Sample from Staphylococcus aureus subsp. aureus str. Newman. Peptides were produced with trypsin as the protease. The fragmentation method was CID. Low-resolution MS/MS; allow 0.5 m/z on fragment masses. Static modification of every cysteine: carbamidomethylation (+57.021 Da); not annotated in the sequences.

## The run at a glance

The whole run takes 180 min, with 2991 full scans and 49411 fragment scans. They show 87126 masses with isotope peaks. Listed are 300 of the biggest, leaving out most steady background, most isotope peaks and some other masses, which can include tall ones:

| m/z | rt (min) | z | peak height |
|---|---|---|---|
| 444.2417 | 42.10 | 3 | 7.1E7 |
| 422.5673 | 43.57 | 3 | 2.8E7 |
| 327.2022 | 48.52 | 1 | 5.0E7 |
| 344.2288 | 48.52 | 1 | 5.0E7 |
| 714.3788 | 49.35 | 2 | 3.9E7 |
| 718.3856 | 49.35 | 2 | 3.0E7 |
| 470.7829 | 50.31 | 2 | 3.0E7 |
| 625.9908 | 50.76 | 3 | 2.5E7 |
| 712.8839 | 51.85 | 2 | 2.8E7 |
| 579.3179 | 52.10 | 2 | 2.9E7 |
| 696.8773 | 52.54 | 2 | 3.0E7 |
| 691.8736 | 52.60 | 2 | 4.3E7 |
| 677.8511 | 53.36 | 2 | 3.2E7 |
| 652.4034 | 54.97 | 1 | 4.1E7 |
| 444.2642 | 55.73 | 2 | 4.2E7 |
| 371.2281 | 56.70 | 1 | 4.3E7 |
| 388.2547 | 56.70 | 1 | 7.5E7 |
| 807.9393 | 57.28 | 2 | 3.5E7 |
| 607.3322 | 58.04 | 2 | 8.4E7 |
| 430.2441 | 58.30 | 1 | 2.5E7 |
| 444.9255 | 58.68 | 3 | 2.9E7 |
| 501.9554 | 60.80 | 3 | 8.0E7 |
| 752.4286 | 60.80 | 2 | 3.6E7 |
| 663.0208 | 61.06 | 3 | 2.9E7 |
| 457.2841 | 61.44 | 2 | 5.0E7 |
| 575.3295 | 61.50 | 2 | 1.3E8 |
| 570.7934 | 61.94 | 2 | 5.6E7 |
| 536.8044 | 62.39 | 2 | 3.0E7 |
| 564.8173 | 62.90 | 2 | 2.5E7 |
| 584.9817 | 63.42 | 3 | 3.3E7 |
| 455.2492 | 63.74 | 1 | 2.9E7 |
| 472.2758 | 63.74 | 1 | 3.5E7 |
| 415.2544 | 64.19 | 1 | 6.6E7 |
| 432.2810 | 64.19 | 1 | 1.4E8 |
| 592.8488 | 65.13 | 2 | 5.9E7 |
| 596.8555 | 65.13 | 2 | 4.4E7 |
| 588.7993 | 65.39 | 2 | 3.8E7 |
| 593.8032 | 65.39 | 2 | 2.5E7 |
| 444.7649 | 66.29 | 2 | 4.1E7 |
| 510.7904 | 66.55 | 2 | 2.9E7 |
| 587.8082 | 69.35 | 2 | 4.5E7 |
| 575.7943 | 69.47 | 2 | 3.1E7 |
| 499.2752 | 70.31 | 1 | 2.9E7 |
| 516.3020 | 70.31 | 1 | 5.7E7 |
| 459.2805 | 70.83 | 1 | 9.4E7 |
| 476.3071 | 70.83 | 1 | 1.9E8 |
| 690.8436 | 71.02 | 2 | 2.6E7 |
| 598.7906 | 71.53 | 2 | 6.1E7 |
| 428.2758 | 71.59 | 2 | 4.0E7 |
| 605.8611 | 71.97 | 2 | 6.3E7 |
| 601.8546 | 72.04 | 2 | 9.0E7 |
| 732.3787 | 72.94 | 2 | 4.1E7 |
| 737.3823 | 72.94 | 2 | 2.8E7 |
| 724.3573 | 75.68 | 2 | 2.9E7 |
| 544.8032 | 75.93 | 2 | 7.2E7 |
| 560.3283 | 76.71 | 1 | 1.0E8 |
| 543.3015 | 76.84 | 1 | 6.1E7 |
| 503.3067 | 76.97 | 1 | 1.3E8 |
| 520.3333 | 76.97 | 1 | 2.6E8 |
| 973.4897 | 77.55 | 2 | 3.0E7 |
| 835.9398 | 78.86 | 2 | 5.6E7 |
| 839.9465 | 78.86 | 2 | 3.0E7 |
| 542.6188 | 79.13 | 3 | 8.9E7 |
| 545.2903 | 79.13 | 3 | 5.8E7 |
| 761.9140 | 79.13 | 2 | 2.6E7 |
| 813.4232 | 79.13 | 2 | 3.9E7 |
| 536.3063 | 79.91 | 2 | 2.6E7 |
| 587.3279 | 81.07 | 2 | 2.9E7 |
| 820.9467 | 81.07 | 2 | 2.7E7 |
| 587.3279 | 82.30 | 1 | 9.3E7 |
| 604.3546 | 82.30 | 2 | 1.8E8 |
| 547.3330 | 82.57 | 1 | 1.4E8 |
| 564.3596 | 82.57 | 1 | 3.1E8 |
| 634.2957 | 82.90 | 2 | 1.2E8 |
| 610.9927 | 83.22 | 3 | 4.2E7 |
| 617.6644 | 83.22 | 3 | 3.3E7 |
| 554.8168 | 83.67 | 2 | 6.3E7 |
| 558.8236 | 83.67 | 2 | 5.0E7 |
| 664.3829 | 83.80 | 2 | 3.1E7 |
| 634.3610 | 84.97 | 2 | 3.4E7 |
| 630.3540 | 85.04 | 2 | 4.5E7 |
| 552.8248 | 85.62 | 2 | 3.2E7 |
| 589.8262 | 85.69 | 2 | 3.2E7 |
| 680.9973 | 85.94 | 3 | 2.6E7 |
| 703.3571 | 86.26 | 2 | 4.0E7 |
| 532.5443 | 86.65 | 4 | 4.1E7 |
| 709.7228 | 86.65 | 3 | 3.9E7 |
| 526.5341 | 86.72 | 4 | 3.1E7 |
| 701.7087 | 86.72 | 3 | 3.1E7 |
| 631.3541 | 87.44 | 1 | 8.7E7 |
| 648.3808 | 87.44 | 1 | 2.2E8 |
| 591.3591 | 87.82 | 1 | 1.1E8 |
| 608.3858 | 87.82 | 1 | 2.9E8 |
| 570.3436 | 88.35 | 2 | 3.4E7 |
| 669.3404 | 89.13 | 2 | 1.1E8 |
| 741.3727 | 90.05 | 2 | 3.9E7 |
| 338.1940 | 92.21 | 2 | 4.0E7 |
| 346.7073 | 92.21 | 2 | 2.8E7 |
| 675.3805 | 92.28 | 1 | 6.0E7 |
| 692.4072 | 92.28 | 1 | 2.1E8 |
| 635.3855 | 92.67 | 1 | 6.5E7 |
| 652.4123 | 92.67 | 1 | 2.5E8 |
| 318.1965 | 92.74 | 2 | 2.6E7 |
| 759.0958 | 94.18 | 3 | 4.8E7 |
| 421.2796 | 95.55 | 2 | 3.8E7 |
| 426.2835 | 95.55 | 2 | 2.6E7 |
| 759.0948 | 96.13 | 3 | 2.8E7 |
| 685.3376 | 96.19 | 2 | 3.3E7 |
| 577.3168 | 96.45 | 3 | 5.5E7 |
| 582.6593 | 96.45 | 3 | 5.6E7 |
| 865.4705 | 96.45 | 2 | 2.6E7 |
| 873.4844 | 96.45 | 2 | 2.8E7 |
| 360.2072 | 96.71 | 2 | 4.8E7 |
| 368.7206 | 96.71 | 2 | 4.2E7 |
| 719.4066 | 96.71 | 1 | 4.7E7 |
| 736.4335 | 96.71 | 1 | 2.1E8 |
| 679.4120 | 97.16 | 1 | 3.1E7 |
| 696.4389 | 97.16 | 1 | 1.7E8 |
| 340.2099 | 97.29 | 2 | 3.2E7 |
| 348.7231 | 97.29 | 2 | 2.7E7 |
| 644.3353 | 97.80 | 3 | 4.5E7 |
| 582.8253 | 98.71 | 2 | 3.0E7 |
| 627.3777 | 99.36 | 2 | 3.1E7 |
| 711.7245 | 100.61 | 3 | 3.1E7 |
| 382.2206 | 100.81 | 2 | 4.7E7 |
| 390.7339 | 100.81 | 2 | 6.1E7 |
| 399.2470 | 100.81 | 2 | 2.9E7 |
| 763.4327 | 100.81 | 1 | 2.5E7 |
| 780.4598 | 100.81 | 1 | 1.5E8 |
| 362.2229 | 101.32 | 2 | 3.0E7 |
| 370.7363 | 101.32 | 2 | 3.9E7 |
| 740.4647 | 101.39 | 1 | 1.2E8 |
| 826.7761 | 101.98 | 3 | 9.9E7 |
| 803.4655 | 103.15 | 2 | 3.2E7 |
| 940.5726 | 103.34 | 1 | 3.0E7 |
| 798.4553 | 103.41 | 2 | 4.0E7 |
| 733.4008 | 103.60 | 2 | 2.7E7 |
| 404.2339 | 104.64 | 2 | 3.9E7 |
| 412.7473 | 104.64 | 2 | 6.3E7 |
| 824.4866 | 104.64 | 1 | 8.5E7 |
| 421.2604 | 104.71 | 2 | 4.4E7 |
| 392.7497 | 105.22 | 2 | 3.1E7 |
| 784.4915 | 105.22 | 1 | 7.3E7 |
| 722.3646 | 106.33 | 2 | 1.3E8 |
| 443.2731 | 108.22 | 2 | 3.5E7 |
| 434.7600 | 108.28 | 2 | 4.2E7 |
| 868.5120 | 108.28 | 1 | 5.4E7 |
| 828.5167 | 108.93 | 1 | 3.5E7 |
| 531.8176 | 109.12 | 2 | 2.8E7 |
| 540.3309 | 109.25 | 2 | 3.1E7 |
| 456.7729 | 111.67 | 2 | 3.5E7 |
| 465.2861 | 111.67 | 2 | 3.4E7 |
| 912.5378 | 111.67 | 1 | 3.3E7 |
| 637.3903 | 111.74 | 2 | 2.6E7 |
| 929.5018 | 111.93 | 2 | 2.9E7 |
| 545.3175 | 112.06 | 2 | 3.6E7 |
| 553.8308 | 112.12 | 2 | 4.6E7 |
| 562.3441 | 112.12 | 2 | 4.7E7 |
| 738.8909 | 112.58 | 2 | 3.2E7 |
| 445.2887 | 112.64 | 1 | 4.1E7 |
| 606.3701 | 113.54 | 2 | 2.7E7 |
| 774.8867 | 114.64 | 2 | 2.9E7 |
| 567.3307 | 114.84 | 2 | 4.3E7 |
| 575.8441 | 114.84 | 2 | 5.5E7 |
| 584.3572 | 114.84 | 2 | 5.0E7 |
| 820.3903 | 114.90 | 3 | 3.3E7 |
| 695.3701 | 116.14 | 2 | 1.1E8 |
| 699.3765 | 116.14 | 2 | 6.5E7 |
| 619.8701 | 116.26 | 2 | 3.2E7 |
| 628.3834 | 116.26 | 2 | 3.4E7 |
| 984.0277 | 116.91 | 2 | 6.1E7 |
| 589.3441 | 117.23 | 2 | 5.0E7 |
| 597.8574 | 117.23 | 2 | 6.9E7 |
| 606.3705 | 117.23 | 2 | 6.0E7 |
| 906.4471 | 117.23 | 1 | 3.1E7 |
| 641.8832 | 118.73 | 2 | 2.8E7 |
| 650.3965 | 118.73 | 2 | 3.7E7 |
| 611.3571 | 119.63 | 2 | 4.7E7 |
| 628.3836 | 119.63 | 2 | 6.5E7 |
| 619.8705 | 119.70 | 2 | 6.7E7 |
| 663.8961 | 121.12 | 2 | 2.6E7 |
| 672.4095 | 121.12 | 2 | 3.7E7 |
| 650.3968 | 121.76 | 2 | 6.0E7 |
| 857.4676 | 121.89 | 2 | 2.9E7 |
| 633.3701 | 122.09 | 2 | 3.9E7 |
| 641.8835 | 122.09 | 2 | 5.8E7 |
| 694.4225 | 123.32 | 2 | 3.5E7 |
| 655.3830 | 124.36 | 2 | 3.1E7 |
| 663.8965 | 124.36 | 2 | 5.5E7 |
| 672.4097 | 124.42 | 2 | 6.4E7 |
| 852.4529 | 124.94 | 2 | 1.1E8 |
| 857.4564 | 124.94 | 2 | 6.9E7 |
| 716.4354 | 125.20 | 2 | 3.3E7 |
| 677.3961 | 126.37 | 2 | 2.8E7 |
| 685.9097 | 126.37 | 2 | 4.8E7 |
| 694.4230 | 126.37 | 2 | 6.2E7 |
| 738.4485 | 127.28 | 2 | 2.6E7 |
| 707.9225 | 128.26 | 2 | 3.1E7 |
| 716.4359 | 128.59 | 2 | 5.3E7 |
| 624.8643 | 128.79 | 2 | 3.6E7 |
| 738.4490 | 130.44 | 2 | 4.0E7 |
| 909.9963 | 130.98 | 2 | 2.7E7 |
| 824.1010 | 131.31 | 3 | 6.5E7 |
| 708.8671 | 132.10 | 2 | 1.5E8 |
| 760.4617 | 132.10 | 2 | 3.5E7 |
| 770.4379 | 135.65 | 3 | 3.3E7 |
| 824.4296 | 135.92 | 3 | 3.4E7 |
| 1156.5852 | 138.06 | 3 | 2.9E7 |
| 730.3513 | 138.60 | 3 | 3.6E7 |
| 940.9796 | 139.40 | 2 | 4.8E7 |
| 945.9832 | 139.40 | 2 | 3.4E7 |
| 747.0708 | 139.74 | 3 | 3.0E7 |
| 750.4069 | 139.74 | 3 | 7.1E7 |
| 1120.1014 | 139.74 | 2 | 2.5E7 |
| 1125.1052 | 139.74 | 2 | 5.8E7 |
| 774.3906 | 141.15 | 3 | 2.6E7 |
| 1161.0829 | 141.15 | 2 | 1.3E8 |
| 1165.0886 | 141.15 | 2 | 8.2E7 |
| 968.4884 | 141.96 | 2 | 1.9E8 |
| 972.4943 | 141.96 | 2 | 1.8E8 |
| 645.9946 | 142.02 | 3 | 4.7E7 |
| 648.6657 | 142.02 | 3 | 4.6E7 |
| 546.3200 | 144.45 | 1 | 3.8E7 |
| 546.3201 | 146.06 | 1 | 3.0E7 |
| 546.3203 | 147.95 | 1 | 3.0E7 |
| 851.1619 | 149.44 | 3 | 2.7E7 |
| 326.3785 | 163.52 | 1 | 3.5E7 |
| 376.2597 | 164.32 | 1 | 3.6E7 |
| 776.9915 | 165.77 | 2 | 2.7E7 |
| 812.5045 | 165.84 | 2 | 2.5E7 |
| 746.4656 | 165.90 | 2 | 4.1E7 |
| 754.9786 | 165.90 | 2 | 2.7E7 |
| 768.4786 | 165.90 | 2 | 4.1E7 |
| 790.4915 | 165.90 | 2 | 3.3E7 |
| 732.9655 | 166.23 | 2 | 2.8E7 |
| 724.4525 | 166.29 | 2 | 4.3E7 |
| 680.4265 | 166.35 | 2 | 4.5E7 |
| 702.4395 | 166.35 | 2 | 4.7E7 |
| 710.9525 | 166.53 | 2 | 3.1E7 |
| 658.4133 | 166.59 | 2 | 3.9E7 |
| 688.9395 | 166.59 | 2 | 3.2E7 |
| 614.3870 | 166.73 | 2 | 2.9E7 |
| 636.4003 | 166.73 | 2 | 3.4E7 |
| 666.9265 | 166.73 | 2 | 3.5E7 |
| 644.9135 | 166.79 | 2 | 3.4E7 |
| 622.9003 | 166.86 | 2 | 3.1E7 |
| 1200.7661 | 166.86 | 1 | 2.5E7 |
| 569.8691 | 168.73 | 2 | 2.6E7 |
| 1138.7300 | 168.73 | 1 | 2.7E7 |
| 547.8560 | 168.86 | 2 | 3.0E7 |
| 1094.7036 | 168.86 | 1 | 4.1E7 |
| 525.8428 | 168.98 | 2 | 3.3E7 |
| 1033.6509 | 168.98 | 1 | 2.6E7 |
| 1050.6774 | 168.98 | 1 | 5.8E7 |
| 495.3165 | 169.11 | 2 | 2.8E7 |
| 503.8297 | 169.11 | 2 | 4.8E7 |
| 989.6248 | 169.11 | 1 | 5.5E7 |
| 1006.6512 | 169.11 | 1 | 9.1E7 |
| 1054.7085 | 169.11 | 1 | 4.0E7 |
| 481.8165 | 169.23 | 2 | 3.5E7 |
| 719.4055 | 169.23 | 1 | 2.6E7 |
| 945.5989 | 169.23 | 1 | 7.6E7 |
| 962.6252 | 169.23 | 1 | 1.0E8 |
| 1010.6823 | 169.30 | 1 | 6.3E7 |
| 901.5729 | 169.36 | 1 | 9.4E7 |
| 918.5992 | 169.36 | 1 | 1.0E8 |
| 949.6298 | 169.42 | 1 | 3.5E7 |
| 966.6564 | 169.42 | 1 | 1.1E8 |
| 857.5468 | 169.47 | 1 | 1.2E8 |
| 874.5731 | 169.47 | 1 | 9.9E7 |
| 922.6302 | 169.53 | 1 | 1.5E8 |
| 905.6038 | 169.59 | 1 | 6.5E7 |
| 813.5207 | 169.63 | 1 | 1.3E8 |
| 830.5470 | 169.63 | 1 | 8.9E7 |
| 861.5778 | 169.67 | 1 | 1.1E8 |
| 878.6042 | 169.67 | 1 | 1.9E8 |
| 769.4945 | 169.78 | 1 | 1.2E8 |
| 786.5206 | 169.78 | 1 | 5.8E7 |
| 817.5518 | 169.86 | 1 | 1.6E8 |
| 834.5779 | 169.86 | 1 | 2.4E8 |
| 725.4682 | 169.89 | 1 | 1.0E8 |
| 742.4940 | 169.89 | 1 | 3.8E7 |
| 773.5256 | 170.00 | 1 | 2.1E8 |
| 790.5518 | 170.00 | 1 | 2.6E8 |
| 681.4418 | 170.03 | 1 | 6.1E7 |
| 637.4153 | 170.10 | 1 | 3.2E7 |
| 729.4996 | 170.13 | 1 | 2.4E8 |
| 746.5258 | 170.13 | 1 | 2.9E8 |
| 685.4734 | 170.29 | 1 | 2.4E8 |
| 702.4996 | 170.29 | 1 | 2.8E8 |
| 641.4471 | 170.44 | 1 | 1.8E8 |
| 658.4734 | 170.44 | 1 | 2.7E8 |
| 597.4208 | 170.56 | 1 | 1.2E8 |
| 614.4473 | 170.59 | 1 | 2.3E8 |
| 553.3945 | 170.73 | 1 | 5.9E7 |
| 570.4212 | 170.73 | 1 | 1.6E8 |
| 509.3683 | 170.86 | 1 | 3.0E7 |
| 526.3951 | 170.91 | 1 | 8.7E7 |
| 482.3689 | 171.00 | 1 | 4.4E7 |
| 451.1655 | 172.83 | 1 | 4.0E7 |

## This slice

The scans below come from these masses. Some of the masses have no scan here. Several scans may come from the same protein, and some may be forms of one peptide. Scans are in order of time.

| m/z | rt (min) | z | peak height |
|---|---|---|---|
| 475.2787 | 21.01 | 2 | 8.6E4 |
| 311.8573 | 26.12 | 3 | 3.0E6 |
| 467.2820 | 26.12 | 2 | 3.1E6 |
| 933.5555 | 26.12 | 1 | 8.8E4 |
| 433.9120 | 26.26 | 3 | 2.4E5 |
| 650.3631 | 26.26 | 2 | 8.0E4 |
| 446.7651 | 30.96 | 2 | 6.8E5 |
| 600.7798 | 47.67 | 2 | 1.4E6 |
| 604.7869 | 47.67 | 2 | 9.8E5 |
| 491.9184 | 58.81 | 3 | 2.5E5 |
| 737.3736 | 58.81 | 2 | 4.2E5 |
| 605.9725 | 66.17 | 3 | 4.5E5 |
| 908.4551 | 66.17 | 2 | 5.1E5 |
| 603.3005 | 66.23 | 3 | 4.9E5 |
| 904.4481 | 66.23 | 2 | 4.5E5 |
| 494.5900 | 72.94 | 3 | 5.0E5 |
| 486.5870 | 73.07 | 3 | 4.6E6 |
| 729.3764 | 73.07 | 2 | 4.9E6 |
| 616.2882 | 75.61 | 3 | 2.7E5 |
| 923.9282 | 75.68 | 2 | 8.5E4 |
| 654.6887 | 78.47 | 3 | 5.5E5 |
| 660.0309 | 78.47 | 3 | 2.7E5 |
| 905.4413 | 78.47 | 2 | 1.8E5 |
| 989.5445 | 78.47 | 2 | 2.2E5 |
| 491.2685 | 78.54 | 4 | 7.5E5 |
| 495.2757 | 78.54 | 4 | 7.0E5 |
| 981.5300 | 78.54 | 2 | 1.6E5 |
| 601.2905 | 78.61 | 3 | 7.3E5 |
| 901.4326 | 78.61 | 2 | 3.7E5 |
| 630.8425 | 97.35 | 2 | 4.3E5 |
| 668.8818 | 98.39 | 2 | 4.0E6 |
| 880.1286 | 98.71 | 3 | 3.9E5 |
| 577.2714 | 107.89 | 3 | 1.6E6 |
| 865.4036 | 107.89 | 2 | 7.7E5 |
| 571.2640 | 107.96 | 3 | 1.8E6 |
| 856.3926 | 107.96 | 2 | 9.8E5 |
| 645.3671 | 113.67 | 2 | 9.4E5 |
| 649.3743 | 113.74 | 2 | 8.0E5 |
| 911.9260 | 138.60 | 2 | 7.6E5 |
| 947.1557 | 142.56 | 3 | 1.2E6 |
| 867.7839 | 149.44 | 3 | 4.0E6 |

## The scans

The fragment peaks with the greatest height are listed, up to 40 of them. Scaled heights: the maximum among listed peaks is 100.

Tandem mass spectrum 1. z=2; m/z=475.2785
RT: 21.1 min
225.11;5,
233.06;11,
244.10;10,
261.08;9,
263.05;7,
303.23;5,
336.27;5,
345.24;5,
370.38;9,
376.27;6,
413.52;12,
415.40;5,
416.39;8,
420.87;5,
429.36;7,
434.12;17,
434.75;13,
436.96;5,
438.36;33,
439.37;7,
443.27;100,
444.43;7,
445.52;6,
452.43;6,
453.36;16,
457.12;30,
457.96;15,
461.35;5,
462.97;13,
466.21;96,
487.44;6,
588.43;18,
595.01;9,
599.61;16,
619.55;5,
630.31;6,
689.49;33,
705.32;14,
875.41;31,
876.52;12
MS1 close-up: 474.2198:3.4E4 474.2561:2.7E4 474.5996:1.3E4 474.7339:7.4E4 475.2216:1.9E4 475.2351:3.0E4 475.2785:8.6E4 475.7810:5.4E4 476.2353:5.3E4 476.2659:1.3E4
Top candidate: M(+15.99)LTTAIKR (99%)
Source protein: Small ribosomal subunit protein bS18 (rpsR, A6QE49)
Assignments:
233.06: a_2
244.10: y_4++ or b_2-NH3
261.08: b_2
303.23: y_2
416.39: y_3
466.21: precursor-H2O++
487.44: y_4
588.43: y_5
689.49: y_6

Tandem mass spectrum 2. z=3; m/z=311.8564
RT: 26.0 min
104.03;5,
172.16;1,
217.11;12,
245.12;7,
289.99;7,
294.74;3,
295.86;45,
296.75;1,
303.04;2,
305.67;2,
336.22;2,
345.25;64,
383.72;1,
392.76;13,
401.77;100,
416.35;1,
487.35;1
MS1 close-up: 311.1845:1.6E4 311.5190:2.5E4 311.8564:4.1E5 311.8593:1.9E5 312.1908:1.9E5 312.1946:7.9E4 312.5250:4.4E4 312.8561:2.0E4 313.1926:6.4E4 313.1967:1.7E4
Against scan 1, this peptide measures about 16.00 Da lighter. Shared peaks include that scan's y_2 and y_4. Moved by the same mass: scan 1's b_2 to 245.12.
Top candidate: MLTTAIKR (99%)
Source protein: Small ribosomal subunit protein bS18 (rpsR, A6QE49)
Assignments:
217.11: a_2
245.12: b_2
294.74: y_5++
303.04: y_2
336.22: y_6-H2O++
345.25: y_6++
392.76: y_7-H2O++
401.77: y_7++
487.35: y_4

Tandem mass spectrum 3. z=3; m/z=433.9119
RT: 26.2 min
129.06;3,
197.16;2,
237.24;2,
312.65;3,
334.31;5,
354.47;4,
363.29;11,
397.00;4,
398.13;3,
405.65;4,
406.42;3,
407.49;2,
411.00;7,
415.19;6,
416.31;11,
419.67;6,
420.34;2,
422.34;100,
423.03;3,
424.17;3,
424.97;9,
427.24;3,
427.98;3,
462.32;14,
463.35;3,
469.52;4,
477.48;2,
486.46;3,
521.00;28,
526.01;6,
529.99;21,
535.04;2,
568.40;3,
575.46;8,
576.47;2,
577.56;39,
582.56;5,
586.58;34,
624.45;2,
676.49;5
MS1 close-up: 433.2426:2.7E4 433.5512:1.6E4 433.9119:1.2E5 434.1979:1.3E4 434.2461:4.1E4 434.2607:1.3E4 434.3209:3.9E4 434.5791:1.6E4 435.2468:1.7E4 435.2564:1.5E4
Top candidate: KLSTGHTLVMGR (99%)
Source protein: Dihydrofolate reductase (folA, P0A017)
Assignments:
363.29: y_3
462.32: y_4
463.35: y_4 isotope
486.46: y_9++
521.00: y_10-H2O++
529.99: y_10++
535.04: b_10++
575.46: y_5
576.47: y_5 isotope
577.56: y_11-H2O++
586.58: y_11++
624.45: b_6
676.49: y_6

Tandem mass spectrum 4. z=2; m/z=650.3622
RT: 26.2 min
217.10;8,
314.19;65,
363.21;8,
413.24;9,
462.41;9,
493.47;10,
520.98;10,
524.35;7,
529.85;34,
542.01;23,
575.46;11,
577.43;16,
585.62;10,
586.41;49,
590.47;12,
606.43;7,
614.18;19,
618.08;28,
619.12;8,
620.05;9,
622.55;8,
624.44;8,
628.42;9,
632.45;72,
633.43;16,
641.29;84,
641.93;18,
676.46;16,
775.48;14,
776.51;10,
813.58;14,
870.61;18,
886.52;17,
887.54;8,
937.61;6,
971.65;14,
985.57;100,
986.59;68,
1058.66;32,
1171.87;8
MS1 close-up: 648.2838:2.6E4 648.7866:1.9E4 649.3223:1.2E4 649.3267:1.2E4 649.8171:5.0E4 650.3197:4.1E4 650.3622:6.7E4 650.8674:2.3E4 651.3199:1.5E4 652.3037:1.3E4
Same neutral mass as scan 3, in a different charge state and at about the same time. The peaks in common include that scan's b_6, y_3, y_4, y_5, y_6, y_10++ and y_11++.
Top candidate: KLSTGHTLVMGR (99%)
Source protein: Dihydrofolate reductase (folA, P0A017)
Assignments:
363.21: y_3
413.24: b_4-NH3
462.41: y_4
520.98: y_10-H2O++
529.85: y_10++
575.46: y_5
577.43: y_11-H2O++
586.41: y_11++
606.43: b_6-H2O
624.44: b_6
641.29: precursor-H2O++
676.46: y_6
813.58: y_7
870.61: y_8
937.61: b_9
971.65: y_9
1058.66: y_10
1171.87: y_11

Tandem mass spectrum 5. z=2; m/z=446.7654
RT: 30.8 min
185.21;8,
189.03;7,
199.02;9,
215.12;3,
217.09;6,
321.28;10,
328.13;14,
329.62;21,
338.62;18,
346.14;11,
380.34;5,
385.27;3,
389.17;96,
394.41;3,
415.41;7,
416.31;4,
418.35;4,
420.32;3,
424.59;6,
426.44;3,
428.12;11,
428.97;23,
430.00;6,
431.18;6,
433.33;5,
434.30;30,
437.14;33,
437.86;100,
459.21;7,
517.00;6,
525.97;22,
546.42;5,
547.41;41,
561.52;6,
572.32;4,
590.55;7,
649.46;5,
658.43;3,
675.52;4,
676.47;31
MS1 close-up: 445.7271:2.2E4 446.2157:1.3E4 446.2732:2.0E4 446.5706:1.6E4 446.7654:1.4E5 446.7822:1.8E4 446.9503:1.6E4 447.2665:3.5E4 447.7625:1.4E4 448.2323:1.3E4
Top candidate: DTELLK(+8.01)R(+10.01) (99%)
Source protein: Small ribosomal subunit protein bS18 (rpsR, A6QE49)
Assignments:
185.21: y_1
189.03: a_2
199.02: b_2-H2O
217.09: b_2
321.28: y_2
328.13: b_3-H2O
338.62: y_5++
346.14: b_3
389.17: y_6++
431.18: a_4
434.30: y_3
437.86: precursor-H2O++
459.21: b_4
547.41: y_4
572.32: b_5
658.43: y_5-H2O
676.47: y_5

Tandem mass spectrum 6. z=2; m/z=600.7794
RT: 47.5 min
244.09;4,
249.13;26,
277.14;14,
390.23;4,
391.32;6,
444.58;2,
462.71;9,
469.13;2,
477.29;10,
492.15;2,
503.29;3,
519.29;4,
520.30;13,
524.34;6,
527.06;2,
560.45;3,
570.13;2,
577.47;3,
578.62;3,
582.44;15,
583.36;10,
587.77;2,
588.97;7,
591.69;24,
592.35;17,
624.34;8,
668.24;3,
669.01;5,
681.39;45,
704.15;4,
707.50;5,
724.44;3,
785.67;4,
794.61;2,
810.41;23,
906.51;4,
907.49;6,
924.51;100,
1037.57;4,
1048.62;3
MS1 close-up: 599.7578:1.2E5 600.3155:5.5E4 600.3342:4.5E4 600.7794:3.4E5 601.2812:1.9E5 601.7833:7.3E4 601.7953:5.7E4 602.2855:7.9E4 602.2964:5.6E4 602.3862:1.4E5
Top candidate: YLNEGFSGGEK (99%)
Source protein: FeS assembly ATPase SufC (sufC, A0A0H3K7Q2)
Assignments:
249.13: a_2
277.14: b_2
390.23: y_4
391.32: b_3
462.71: y_9++
477.29: y_5
503.29: b_4-NH3
519.29: y_10++
520.30: b_4
591.69: precursor-H2O++
624.34: y_6
681.39: y_7
707.50: b_6-NH3
724.44: b_6
810.41: y_8
906.51: y_9-H2O
924.51: y_9

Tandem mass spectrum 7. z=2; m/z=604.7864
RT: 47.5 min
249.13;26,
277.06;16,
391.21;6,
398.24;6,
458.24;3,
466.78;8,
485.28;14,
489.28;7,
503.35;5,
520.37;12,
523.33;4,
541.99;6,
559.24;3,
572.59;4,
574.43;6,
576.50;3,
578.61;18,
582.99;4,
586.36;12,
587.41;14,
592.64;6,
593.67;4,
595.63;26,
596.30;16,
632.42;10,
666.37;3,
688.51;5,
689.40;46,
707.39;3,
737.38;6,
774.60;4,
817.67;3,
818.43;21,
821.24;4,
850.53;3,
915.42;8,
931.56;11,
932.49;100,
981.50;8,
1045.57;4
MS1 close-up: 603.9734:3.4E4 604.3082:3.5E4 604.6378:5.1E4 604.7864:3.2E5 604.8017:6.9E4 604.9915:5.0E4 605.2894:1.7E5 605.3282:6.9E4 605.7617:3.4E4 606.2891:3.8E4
Relative to scan 6, this peptide measures about 8.01 Da heavier. Recurring here: scan 6's b_2, b_3 and b_4. Shifted by that mass: that scan's y_4 to 398.24, y_5 to 485.28, y_6 to 632.42, y_7 to 689.40, y_8 to 818.43.
Top candidate: YLNEGFSGGEK(+8.01) (99%)
Source protein: FeS assembly ATPase SufC (sufC, A0A0H3K7Q2)
Assignments:
249.13: a_2
277.06: b_2
391.21: b_3
398.24: y_4
466.78: y_9++
485.28: y_5
503.35: b_4-NH3
520.37: b_4
523.33: y_10++
559.24: b_5-H2O
595.63: precursor-H2O++
632.42: y_6
689.40: y_7
707.39: b_6-NH3
818.43: y_8
850.53: b_8-H2O
915.42: y_9-NH3
932.49: y_9
1045.57: y_10

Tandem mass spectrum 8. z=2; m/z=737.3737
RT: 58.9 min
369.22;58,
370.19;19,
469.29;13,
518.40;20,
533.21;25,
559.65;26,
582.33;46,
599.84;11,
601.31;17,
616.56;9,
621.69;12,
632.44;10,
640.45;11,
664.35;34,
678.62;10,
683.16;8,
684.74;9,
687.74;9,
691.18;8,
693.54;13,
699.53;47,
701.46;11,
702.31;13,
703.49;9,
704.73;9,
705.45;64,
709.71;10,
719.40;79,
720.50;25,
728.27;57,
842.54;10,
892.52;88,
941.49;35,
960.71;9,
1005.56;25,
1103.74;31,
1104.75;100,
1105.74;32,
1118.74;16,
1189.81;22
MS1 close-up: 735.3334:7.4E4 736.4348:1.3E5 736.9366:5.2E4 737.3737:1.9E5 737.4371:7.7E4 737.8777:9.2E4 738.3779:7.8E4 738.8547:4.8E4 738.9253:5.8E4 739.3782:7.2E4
Top candidate: HM(+15.99)ALLPYVKEEQ (98%)
Source protein: Small ribosomal subunit protein bS18 (rpsR, A6QE49)
Assignments:
469.29: b_4
533.21: y_4
582.33: b_5
599.84: b_10++
632.44: y_5
664.35: b_11++
728.27: precursor-H2O++
842.54: b_7
892.52: y_7
941.49: b_8
1005.56: y_8
1118.74: y_9
1189.81: y_10

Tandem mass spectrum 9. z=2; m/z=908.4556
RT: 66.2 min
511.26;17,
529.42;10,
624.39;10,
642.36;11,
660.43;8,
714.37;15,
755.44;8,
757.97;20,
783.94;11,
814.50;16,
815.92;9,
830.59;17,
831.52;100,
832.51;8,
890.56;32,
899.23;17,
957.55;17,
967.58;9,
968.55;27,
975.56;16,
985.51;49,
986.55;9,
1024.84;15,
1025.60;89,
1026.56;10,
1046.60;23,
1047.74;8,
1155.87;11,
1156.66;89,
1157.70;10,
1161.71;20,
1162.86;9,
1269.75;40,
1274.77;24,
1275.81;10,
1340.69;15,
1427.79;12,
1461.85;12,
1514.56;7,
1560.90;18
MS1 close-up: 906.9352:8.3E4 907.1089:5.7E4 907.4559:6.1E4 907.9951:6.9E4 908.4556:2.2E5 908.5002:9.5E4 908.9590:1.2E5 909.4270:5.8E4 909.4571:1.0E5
Top candidate: STLSSAIMGHPSYEVTK(+8.01) (99%)
Source protein: FeS assembly ATPase SufC (sufC, A0A0H3K7Q2)
Assignments:
529.42: b_6-H2O
642.36: b_7-H2O
660.43: b_7
714.37: y_13++
757.97: y_14++
814.50: y_7-NH3 or y_15++
831.52: y_7
832.51: y_7 isotope
957.55: a_10
967.58: b_10-H2O
968.55: y_8
985.51: b_10
986.55: b_10 isotope
1025.60: y_9
1026.56: y_9 isotope
1156.66: y_10
1157.70: y_10 isotope
1269.75: y_11
1340.69: y_12
1427.79: y_13
1461.85: b_14
1560.90: b_15

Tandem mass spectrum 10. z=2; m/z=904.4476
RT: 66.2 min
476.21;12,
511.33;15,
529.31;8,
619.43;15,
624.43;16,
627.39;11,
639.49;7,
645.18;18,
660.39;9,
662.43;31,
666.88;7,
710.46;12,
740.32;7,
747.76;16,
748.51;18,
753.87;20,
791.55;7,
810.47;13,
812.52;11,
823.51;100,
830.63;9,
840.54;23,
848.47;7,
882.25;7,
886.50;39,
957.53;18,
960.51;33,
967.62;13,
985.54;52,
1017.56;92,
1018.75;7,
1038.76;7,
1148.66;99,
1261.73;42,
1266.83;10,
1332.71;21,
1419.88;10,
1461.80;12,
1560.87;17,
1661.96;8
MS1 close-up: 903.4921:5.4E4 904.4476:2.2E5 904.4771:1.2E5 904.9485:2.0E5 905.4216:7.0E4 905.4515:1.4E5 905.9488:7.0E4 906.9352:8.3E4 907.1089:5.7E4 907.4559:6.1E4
Against scan 9, the neutral mass is about 8.02 Da lighter. Shared peaks include that scan's b_7, b_10, b_14 and b_15. Moved by the same mass: that scan's y_7 to 823.51, y_8 to 960.51, y_9 to 1017.56, y_10 to 1148.66, y_11 to 1261.73.
Top candidate: STLSSAIMGHPSYEVTK (99%)
Source protein: FeS assembly ATPase SufC (sufC, A0A0H3K7Q2)
Assignments:
476.21: y_4 or b_5
529.31: b_6-H2O
639.49: y_5
660.39: b_7
710.46: y_13++
753.87: y_14++
791.55: b_8
810.47: y_15++
823.51: y_7
848.47: b_9
957.53: a_10
960.51: y_8
967.62: b_10-H2O
985.54: b_10
1017.56: y_9
1018.75: y_9 isotope
1148.66: y_10
1261.73: y_11
1332.71: y_12 or b_13
1419.88: y_13
1461.80: b_14
1560.87: b_15
1661.96: b_16

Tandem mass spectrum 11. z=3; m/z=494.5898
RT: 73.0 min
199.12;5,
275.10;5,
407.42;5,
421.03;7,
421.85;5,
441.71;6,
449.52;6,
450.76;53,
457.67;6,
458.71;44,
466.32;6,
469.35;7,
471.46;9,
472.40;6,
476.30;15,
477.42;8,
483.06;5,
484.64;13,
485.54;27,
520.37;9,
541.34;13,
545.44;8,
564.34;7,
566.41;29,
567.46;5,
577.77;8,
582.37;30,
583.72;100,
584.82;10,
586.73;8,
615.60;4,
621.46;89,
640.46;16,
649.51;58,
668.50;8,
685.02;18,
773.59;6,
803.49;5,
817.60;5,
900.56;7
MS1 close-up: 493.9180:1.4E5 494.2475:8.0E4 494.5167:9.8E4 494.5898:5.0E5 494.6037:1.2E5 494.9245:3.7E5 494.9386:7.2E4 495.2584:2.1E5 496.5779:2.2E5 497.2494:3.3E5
Against scan 8, the neutral mass is about 8.01 Da heavier. Recurring here: that scan's b_4 and b_5. Moved by the same mass, divided by the ion's charge: scan 8's b_11++ to 668.50, y_4 to 541.34, y_5 to 640.46, y_7 to 900.56.
Top candidate: HM(+15.99)ALLPYVK(+8.01)EEQ (98%)
Source protein: Small ribosomal subunit protein bS18 (rpsR, A6QE49)
Assignments:
450.76: y_7++
469.35: b_4
471.46: b_8++
541.34: y_4
564.34: b_5-H2O
582.37: b_5
640.46: y_5
668.50: b_11++
803.49: y_6
900.56: y_7

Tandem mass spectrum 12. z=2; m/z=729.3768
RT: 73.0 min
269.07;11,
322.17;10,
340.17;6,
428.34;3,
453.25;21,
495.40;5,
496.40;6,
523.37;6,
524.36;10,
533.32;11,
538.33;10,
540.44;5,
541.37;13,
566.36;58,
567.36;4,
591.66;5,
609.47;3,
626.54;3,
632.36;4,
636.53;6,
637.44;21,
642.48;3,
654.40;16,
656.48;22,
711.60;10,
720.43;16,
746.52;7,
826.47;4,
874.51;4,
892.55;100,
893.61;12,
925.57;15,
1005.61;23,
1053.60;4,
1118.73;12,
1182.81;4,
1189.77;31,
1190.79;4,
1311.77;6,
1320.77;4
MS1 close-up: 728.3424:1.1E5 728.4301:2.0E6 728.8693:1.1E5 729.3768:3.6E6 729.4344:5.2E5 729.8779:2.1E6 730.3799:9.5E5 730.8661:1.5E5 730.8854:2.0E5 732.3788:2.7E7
Against scan 8, the neutral mass is about 15.99 Da lighter. Shared peaks include that scan's y_4, y_5, y_7, y_8, y_9 and y_10. Shifted by that mass, divided by the ion's charge: that scan's b_4 to 453.25, b_5 to 566.36, b_7 to 826.47, b_8 to 925.57, b_11++ to 656.48.
Top candidate: HMALLPYVKEEQ (99%)
Source protein: Small ribosomal subunit protein bS18 (rpsR, A6QE49)
Assignments:
269.07: b_2
322.17: b_3-H2O
340.17: b_3
453.25: b_4
533.32: y_4
538.33: a_5
566.36: b_5
567.36: b_5 isotope
632.36: y_5
656.48: b_11++
720.43: precursor-H2O++
826.47: b_7
874.51: y_7-H2O
892.55: y_7
893.61: y_7 isotope
925.57: b_8
1005.61: y_8
1053.60: b_9
1118.73: y_9
1182.81: b_10
1189.77: y_10
1190.79: y_10 isotope
1311.77: b_11
1320.77: y_11

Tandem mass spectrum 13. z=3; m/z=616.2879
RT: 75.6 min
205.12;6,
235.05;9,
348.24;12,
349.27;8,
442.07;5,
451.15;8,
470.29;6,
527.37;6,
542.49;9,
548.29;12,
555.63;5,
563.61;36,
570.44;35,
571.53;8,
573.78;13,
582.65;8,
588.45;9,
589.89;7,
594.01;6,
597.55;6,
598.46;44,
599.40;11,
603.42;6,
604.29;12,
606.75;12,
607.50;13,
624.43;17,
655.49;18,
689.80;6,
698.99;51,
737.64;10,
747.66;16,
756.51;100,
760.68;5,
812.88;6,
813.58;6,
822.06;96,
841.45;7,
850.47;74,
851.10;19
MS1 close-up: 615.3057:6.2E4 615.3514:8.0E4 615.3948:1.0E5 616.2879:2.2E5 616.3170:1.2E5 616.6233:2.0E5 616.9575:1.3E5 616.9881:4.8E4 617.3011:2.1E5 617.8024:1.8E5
Top candidate: FGMDSYGHSQLPSDGLK(+8.01) (99%)
Source protein: Sigma factor sigB regulation protein (rsbU, A0A0H3KE27)
Assignments:
205.12: b_2
451.15: b_4
527.37: y_5
573.78: y_11++
603.42: b_11-H2O++
607.50: y_6-NH3
624.43: y_6
655.49: y_12++
698.99: y_13++
737.64: y_7
747.66: y_14-H2O++
756.51: y_14++
822.06: y_15++
841.45: y_16-H2O++
850.47: y_16++

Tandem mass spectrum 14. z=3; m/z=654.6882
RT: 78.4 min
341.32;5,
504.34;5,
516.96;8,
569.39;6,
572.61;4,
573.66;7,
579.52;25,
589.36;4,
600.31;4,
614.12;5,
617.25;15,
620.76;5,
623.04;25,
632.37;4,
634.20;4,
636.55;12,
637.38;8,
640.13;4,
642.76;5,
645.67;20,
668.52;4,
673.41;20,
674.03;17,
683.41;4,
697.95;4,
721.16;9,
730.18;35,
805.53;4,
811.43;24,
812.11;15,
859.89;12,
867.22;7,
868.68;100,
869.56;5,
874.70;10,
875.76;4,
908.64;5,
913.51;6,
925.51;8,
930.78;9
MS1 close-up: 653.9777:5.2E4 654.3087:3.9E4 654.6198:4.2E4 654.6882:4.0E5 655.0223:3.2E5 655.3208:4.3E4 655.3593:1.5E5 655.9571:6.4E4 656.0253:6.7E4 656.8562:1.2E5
Top candidate: LLNYITPDKVHVMYAGK (99%)
Source protein: FeS assembly ATPase SufC (sufC, A0A0H3K7Q2)
Assignments:
341.32: b_3
504.34: b_4
516.96: y_9++
569.39: y_5
579.52: b_10++ or y_15+++
617.25: b_5 or y_16+++
623.04: y_11++
668.52: y_6
673.41: y_12++
721.16: y_13-H2O++
730.18: y_13++
805.53: y_7
811.43: y_14++
868.68: y_15++
908.64: b_16++
930.78: b_8

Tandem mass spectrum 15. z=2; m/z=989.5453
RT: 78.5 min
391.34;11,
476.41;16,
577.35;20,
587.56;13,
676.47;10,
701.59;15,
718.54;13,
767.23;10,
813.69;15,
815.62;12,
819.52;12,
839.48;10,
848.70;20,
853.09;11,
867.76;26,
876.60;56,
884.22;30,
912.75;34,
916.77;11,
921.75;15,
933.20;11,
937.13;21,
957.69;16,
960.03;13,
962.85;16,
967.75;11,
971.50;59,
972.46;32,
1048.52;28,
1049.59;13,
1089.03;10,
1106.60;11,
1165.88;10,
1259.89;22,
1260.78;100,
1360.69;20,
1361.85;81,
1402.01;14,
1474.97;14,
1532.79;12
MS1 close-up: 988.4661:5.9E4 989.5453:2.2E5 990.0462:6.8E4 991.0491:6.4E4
Top candidate: LLNYITPDK(+8.01)VHVMYAGK(+8.01) (99%)
Source protein: FeS assembly ATPase SufC (sufC, A0A0H3K7Q2)
Assignments:
476.41: a_4
577.35: y_5
676.47: y_6
701.59: b_6-NH3
718.54: b_6
767.23: b_13++
813.69: y_7
815.62: b_7
819.52: y_14++
848.70: b_14++
867.76: y_15-H2O++
876.60: y_15++
884.22: b_15++
912.75: y_8
933.20: y_16++
1048.52: y_9 or b_9-H2O
1165.88: b_10
1260.78: y_11
1361.85: y_12
1402.01: b_12
1474.97: y_13
1532.79: b_13

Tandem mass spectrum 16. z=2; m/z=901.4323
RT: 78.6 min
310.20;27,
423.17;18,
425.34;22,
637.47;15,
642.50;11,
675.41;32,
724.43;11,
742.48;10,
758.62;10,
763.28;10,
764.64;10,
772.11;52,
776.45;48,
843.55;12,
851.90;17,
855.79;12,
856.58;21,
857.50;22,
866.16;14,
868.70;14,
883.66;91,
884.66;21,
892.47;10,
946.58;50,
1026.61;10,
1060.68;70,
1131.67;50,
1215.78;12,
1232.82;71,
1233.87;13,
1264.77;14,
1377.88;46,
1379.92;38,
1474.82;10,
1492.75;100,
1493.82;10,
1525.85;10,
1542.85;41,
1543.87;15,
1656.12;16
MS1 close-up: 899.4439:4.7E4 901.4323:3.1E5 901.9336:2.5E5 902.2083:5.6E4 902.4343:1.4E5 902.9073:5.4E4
Top candidate: VCYFTANGITHIDYK (99%)
Source protein: Small ribosomal subunit protein bS18 (rpsR, A6QE49)
Assignments:
310.20: y_2
423.17: b_3
425.34: y_3
675.41: y_5
724.43: b_6-H2O
742.48: b_6
758.62: y_6-H2O
772.11: y_13++
776.45: y_6
851.90: y_14++
856.58: b_7
892.47: precursor-H2O++
946.58: y_8
1026.61: b_9
1060.68: y_9
1131.67: y_10
1215.78: y_11-NH3
1232.82: y_11
1233.87: y_11 isotope
1264.77: b_11
1377.88: b_12
1379.92: y_12
1474.82: b_13-H2O
1492.75: b_13
1493.82: b_13 isotope
1525.85: y_13-NH3
1542.85: y_13
1543.87: y_13 isotope

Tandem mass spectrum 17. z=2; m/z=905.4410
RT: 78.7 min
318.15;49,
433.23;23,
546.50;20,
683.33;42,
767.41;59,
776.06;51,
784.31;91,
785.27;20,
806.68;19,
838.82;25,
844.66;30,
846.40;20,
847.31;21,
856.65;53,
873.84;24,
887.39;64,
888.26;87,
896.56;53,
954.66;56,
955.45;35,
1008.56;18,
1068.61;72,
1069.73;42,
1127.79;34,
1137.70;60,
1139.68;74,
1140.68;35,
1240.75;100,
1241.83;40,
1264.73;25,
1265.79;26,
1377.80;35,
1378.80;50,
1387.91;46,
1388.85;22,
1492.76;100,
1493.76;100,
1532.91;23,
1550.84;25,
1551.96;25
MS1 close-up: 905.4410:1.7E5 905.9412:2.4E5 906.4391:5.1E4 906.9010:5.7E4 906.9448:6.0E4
Compared with scan 16, this peptide measures about 8.02 Da heavier. Recurring here: that scan's b_11, b_12 and b_13. Shifted by that mass: scan 16's y_2 to 318.15, y_3 to 433.23, y_5 to 683.33, y_6 to 784.31, y_8 to 954.66.
Top candidate: VCYFTANGITHIDYK(+8.01) (99%)
Source protein: Small ribosomal subunit protein bS18 (rpsR, A6QE49)
Assignments:
318.15: y_2
433.23: y_3
546.50: y_4
683.33: y_5
776.06: y_13++
784.31: y_6
785.27: y_6 isotope
896.56: precursor-H2O++
954.66: y_8
1008.56: b_9-H2O
1068.61: y_9
1069.73: y_9 isotope
1127.79: b_10
1139.68: y_10
1140.68: y_10 isotope
1240.75: y_11
1241.83: y_11 isotope
1264.73: b_11
1377.80: b_12
1387.91: y_12
1388.85: y_12 isotope
1492.76: b_13
1493.76: b_13 isotope
1532.91: y_13-H2O
1550.84: y_13
1551.96: y_13 isotope

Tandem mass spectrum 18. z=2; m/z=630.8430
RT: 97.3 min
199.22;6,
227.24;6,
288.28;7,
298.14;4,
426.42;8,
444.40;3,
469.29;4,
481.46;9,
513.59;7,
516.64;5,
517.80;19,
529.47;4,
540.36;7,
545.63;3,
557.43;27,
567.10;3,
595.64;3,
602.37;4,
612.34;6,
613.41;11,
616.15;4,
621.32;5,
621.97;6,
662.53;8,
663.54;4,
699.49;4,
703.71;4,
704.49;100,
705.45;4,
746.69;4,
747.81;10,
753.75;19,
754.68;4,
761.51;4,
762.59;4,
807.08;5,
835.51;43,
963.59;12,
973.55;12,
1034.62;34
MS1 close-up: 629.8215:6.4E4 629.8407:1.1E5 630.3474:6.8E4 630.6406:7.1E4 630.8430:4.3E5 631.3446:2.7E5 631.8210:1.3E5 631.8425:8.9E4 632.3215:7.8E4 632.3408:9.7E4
Top candidate: LIAQMPFGDIR (99%)
Source protein: Uncharacterized protein (NWMN_1941, A0A0H3K9I0)
Assignments:
199.22: a_2
227.24: b_2
288.28: y_2
426.42: b_4
517.80: y_9++
529.47: a_5
540.36: b_5-NH3
557.43: b_5
621.97: precursor-H2O++
704.49: y_6
705.45: y_6 isotope
835.51: y_7
963.59: y_8
973.55: b_9
1034.62: y_9

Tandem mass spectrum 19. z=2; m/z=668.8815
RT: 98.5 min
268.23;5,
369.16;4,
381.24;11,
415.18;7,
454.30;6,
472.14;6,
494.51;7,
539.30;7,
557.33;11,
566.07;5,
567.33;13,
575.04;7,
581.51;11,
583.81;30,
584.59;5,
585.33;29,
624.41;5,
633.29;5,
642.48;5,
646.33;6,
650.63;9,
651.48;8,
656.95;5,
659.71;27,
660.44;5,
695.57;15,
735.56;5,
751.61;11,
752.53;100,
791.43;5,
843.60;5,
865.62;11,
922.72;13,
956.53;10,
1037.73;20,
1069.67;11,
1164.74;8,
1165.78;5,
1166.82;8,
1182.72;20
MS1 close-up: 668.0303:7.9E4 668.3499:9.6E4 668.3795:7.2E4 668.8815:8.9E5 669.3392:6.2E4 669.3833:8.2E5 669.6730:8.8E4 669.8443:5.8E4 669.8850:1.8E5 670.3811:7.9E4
Top candidate: no reliable match

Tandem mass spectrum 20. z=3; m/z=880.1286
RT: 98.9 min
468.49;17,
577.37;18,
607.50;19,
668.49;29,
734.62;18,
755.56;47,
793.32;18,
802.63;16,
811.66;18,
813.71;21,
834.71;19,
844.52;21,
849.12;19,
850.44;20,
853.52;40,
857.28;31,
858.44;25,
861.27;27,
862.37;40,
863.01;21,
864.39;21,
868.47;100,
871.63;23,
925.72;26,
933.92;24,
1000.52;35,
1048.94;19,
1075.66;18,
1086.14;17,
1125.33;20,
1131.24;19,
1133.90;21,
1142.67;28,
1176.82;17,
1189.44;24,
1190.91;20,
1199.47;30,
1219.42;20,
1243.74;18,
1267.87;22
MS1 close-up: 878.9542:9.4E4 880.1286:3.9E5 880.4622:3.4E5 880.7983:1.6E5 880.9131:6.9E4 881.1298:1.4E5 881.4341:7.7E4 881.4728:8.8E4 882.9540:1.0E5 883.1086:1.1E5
Top candidate: K(+8.01)PTQNYIFNEQNNNGLSSLIIGR(+10.01) (99%)
Source protein: non-specific protein-tyrosine kinase (capB, A0A0H3K5M2)
Assignments:
468.49: y_4
577.37: b_5 or y_11++
668.49: y_6
734.62: b_12-H2O++
755.56: y_7
853.52: b_7
857.28: b_14++
868.47: y_8
925.72: y_9
1000.52: b_8
1086.14: b_19++
1142.67: b_20++
1199.47: b_21++
1243.74: b_10
1267.87: y_12

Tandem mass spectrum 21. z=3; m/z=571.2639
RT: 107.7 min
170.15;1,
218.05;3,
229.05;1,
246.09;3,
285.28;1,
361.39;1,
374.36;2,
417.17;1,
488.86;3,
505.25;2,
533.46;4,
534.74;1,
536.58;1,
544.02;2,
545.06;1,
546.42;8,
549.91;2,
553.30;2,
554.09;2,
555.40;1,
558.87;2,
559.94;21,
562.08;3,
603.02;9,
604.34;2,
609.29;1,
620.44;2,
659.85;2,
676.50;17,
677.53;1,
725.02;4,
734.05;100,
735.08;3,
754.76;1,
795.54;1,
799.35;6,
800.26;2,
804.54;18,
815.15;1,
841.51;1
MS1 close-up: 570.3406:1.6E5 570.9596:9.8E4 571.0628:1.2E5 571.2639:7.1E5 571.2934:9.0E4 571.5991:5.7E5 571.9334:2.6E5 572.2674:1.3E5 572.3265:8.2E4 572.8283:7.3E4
Top candidate: NMDFLDIDKDMAQR (99%)
Source protein: FeS assembly ATPase SufC (sufC, A0A0H3K7Q2)
Assignments:
218.05: a_2
246.09: b_2
374.36: y_3
488.86: y_8++
505.25: y_4
533.46: y_13+++
546.42: y_9++
603.02: y_10++
620.44: y_5
676.50: y_11++
725.02: y_12-H2O++
734.05: y_12++
799.35: y_13++

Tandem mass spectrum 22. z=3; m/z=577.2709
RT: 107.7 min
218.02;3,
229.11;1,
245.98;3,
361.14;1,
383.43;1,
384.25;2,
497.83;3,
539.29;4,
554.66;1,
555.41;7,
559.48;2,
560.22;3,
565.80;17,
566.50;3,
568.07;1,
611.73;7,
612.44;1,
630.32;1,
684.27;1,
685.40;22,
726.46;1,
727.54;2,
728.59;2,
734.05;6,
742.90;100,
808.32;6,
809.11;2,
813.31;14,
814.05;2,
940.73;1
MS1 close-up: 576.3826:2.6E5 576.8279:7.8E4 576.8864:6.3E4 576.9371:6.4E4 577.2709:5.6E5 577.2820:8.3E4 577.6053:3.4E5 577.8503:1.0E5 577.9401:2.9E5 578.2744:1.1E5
Compared with scan 21, this peptide measures about 18.02 Da heavier. Shared peaks include scan 21's b_2. Moved by the same mass, divided by the ion's charge: that scan's y_8++ to 497.83, y_9++ to 555.41, y_10++ to 611.73, y_11++ to 685.40, y_12++ to 742.90.
Top candidate: NMDFLDIDK(+8.01)DMAQR(+10.01) (99%)
Source protein: FeS assembly ATPase SufC (sufC, A0A0H3K7Q2)
Assignments:
218.02: a_2
245.98: b_2
384.25: y_3
497.83: y_8++
539.29: y_13+++
555.41: y_9++
611.73: y_10++
685.40: y_11++
734.05: y_12-H2O++
742.90: y_12++
808.32: y_13++

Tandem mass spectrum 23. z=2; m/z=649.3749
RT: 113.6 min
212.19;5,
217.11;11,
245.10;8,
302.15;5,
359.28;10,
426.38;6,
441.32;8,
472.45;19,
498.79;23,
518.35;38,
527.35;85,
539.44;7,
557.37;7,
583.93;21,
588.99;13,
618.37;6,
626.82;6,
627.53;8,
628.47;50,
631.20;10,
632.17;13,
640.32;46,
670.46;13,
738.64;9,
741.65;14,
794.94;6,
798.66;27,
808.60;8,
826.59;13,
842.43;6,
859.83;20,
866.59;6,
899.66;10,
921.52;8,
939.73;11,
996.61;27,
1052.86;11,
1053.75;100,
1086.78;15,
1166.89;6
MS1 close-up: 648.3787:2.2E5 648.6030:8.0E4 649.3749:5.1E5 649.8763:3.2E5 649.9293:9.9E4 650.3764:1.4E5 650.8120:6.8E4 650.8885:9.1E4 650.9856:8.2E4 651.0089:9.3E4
Top candidate: MLGPTGIGVLFGK(+8.01) (99%)
Source protein: Probable cysteine desulfurase (csd, P63518)
Assignments:
212.19: y_2
217.11: a_2
302.15: b_3
359.28: y_3
441.32: y_9-H2O++
472.45: y_4
498.79: y_10++
518.35: y_11-H2O++
527.35: y_11++
539.44: b_6-H2O
557.37: b_6
583.93: y_12++
628.47: y_6
640.32: precursor-H2O++
670.46: b_7
741.65: y_7
798.66: y_8
808.60: b_9-H2O
826.59: b_9
899.66: y_9
939.73: b_10
996.61: y_10
1053.75: y_11
1086.78: b_11
1166.89: y_12

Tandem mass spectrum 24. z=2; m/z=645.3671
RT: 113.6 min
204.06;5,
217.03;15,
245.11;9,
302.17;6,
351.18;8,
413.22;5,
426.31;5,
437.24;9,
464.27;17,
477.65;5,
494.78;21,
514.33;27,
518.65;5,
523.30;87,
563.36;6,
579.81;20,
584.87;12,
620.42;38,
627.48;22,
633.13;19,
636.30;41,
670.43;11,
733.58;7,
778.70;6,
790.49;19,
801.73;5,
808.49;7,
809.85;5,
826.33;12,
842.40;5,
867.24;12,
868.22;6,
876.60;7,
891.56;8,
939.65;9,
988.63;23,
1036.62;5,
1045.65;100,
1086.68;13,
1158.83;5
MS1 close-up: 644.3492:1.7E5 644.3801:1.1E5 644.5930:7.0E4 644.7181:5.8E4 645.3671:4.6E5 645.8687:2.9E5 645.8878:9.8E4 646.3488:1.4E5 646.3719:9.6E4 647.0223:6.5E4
Relative to scan 23, the neutral mass is about 8.02 Da lighter. Recurring here: that scan's b_3, b_7, b_10 and b_11. Shifted by that mass: scan 23's y_2 to 204.06, y_3 to 351.18, y_4 to 464.27, y_6 to 620.42, y_7 to 733.58.
Top candidate: MLGPTGIGVLFGK (99%)
Source protein: Probable cysteine desulfurase (csd, P63518)
Assignments:
204.06: y_2
217.03: a_2
245.11: b_2
302.17: b_3
351.18: y_3
464.27: y_4
494.78: y_10++
514.33: y_11-H2O++
523.30: y_11++
563.36: y_5
579.81: y_12++
620.42: y_6
636.30: precursor-H2O++
670.43: b_7
733.58: y_7
790.49: y_8
808.49: b_9-H2O
891.56: y_9
939.65: b_10
988.63: y_10
1045.65: y_11
1086.68: b_11
1158.83: y_12

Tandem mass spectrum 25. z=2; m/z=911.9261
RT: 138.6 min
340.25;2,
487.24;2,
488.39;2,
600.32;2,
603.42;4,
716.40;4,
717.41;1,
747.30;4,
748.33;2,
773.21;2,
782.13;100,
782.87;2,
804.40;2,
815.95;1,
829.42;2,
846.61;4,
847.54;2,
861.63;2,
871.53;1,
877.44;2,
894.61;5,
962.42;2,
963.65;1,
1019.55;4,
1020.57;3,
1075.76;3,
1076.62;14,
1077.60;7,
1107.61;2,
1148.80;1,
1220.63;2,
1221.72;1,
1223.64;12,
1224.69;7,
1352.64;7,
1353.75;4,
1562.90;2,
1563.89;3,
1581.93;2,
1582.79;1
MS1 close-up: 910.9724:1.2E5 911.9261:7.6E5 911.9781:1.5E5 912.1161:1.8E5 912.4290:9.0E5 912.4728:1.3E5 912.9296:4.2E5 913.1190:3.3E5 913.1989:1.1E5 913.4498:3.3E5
Top candidate: MEPIEFGGDMIDFVSK(+8.01) (99%)
Source protein: Probable cysteine desulfurase (csd, P63518)
Assignments:
340.25: b_3-H2O
488.39: y_4
600.32: b_5
603.42: y_5
716.40: y_6
717.41: y_6 isotope
747.30: b_6
748.33: b_6 isotope
782.13: y_14++
804.40: b_7
846.61: y_15++
847.54: y_7
1019.55: y_9
1020.57: y_9 isotope
1076.62: y_10
1077.60: y_10 isotope
1220.63: b_11
1221.72: b_11 isotope
1223.64: y_11
1224.69: y_11 isotope
1352.64: y_12
1353.75: y_12 isotope
1562.90: y_14

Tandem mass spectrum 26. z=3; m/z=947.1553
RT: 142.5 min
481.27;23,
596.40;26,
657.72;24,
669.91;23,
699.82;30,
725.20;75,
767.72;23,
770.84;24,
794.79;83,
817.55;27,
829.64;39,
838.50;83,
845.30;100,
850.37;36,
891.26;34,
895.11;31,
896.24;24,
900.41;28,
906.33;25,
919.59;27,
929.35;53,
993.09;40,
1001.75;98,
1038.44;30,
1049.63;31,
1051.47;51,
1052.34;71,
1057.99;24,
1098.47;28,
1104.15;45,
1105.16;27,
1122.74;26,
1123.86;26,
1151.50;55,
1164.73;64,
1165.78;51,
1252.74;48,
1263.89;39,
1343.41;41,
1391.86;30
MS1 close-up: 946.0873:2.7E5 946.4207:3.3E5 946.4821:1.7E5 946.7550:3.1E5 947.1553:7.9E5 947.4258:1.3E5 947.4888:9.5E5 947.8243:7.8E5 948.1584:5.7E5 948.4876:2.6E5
Top candidate: LAYLDSTATSQTPVQVLNVLEDYYK(+8.01) (90%)
Source protein: a variant or close relative of Probable cysteine desulfurase (csd, P63518)
Assignments:
481.27: y_3
596.40: y_4
725.20: b_14++ or y_5
794.79: y_13++
817.55: b_8-H2O
829.64: b_16-H2O++
838.50: y_6
845.30: y_14++
895.11: b_17++
900.41: y_15-H2O++ or y_15-NH3++
919.59: y_7-H2O
1001.75: b_19++
1038.44: y_18++
1051.47: y_8
1057.99: b_20++
1122.74: b_21++
1151.50: b_11
1164.73: y_9
1165.78: y_9 isotope
1252.74: b_12
1263.89: y_10
1343.41: b_24++
1391.86: y_11

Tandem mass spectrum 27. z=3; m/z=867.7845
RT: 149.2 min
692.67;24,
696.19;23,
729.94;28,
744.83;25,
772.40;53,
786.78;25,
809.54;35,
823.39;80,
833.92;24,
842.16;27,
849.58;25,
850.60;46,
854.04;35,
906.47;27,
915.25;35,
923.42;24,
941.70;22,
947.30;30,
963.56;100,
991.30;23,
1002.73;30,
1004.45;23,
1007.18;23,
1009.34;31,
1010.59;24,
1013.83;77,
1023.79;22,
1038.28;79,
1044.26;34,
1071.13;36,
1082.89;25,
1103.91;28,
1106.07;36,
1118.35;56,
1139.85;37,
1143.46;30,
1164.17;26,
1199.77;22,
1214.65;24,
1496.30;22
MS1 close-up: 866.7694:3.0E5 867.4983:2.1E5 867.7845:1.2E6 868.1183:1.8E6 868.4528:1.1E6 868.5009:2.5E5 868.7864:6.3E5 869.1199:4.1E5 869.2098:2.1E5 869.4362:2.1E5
Top candidate: unassigned

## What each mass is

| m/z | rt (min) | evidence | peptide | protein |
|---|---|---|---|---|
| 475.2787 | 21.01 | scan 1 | M(+15.99)LTTAIKR | rpsR |
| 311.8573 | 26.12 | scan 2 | MLTTAIKR | rpsR |
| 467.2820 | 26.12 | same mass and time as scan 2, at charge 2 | MLTTAIKR | rpsR |
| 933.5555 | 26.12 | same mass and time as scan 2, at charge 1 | MLTTAIKR | rpsR |
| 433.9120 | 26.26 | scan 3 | KLSTGHTLVMGR | folA |
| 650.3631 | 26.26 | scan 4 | KLSTGHTLVMGR | folA |
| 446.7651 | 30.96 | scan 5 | DTELLK(+8.01)R(+10.01) | rpsR |
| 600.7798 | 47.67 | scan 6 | YLNEGFSGGEK | sufC |
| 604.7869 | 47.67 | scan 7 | YLNEGFSGGEK(+8.01) | sufC |
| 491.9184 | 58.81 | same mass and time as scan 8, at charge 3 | HM(+15.99)ALLPYVKEEQ | rpsR |
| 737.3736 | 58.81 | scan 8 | HM(+15.99)ALLPYVKEEQ | rpsR |
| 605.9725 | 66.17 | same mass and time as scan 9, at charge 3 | STLSSAIMGHPSYEVTK(+8.01) | sufC |
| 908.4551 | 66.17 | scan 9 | STLSSAIMGHPSYEVTK(+8.01) | sufC |
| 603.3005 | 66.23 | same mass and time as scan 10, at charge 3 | STLSSAIMGHPSYEVTK | sufC |
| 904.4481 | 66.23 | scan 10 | STLSSAIMGHPSYEVTK | sufC |
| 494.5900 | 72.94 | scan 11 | HM(+15.99)ALLPYVK(+8.01)EEQ | rpsR |
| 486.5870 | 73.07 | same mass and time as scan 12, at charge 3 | HMALLPYVKEEQ | rpsR |
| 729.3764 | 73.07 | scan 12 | HMALLPYVKEEQ | rpsR |
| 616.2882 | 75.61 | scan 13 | FGMDSYGHSQLPSDGLK(+8.01) | rsbU |
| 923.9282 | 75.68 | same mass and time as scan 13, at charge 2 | FGMDSYGHSQLPSDGLK(+8.01) | rsbU |
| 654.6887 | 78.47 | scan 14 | LLNYITPDKVHVMYAGK | sufC |
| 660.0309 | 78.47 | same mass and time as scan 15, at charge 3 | LLNYITPDK(+8.01)VHVMYAGK(+8.01) | sufC |
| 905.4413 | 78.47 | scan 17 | VCYFTANGITHIDYK(+8.01) | rpsR |
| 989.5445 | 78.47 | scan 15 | LLNYITPDK(+8.01)VHVMYAGK(+8.01) | sufC |
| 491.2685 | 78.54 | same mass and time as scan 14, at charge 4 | LLNYITPDKVHVMYAGK | sufC |
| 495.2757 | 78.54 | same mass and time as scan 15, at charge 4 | LLNYITPDK(+8.01)VHVMYAGK(+8.01) | sufC |
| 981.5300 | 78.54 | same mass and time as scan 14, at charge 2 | LLNYITPDKVHVMYAGK | sufC |
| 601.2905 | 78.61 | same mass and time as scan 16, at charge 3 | VCYFTANGITHIDYK | rpsR |
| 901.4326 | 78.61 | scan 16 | VCYFTANGITHIDYK | rpsR |
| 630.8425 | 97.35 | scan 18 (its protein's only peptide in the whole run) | LIAQMPFGDIR | Uncharacterized protein (A0A0H3K9I0) (rests on one peptide) |
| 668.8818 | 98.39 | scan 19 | unlabelled | - |
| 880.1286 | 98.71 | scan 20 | K(+8.01)PTQNYIFNEQNNNGLSSLIIGR(+10.01) | capB |
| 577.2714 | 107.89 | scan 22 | NMDFLDIDK(+8.01)DMAQR(+10.01) | sufC |
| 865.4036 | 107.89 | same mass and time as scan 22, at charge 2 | NMDFLDIDK(+8.01)DMAQR(+10.01) | sufC |
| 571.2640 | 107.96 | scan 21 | NMDFLDIDKDMAQR | sufC |
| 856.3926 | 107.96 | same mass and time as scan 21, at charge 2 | NMDFLDIDKDMAQR | sufC |
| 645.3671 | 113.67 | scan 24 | MLGPTGIGVLFGK | csd |
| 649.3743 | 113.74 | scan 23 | MLGPTGIGVLFGK(+8.01) | csd |
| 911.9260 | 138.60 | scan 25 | MEPIEFGGDMIDFVSK(+8.01) | csd |
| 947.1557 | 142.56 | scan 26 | LAYLDSTATSQTPVQVLNVLEDYYK(+8.01) | a variant or close relative of csd |
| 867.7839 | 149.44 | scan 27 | unlabelled | - |

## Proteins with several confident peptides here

- Scans 1, 2, 5, 8, 11, 12, 16 and 17: 4 peptides of Small ribosomal subunit protein bS18 (rpsR, A6QE49). These scans cover residues 15-36, 59-66 and 69-80 of its 80 residues.
- Scans 6, 7, 9, 10, 14, 15, 21 and 22: 4 peptides of FeS assembly ATPase SufC (sufC, A0A0H3K7Q2). These scans cover residues 44-60, 128-152 and 208-224 of its 253 residues.
- Scans 23, 24, 25 and 26: 3 peptides of Probable cysteine desulfurase (csd, P63518) or of its close relatives.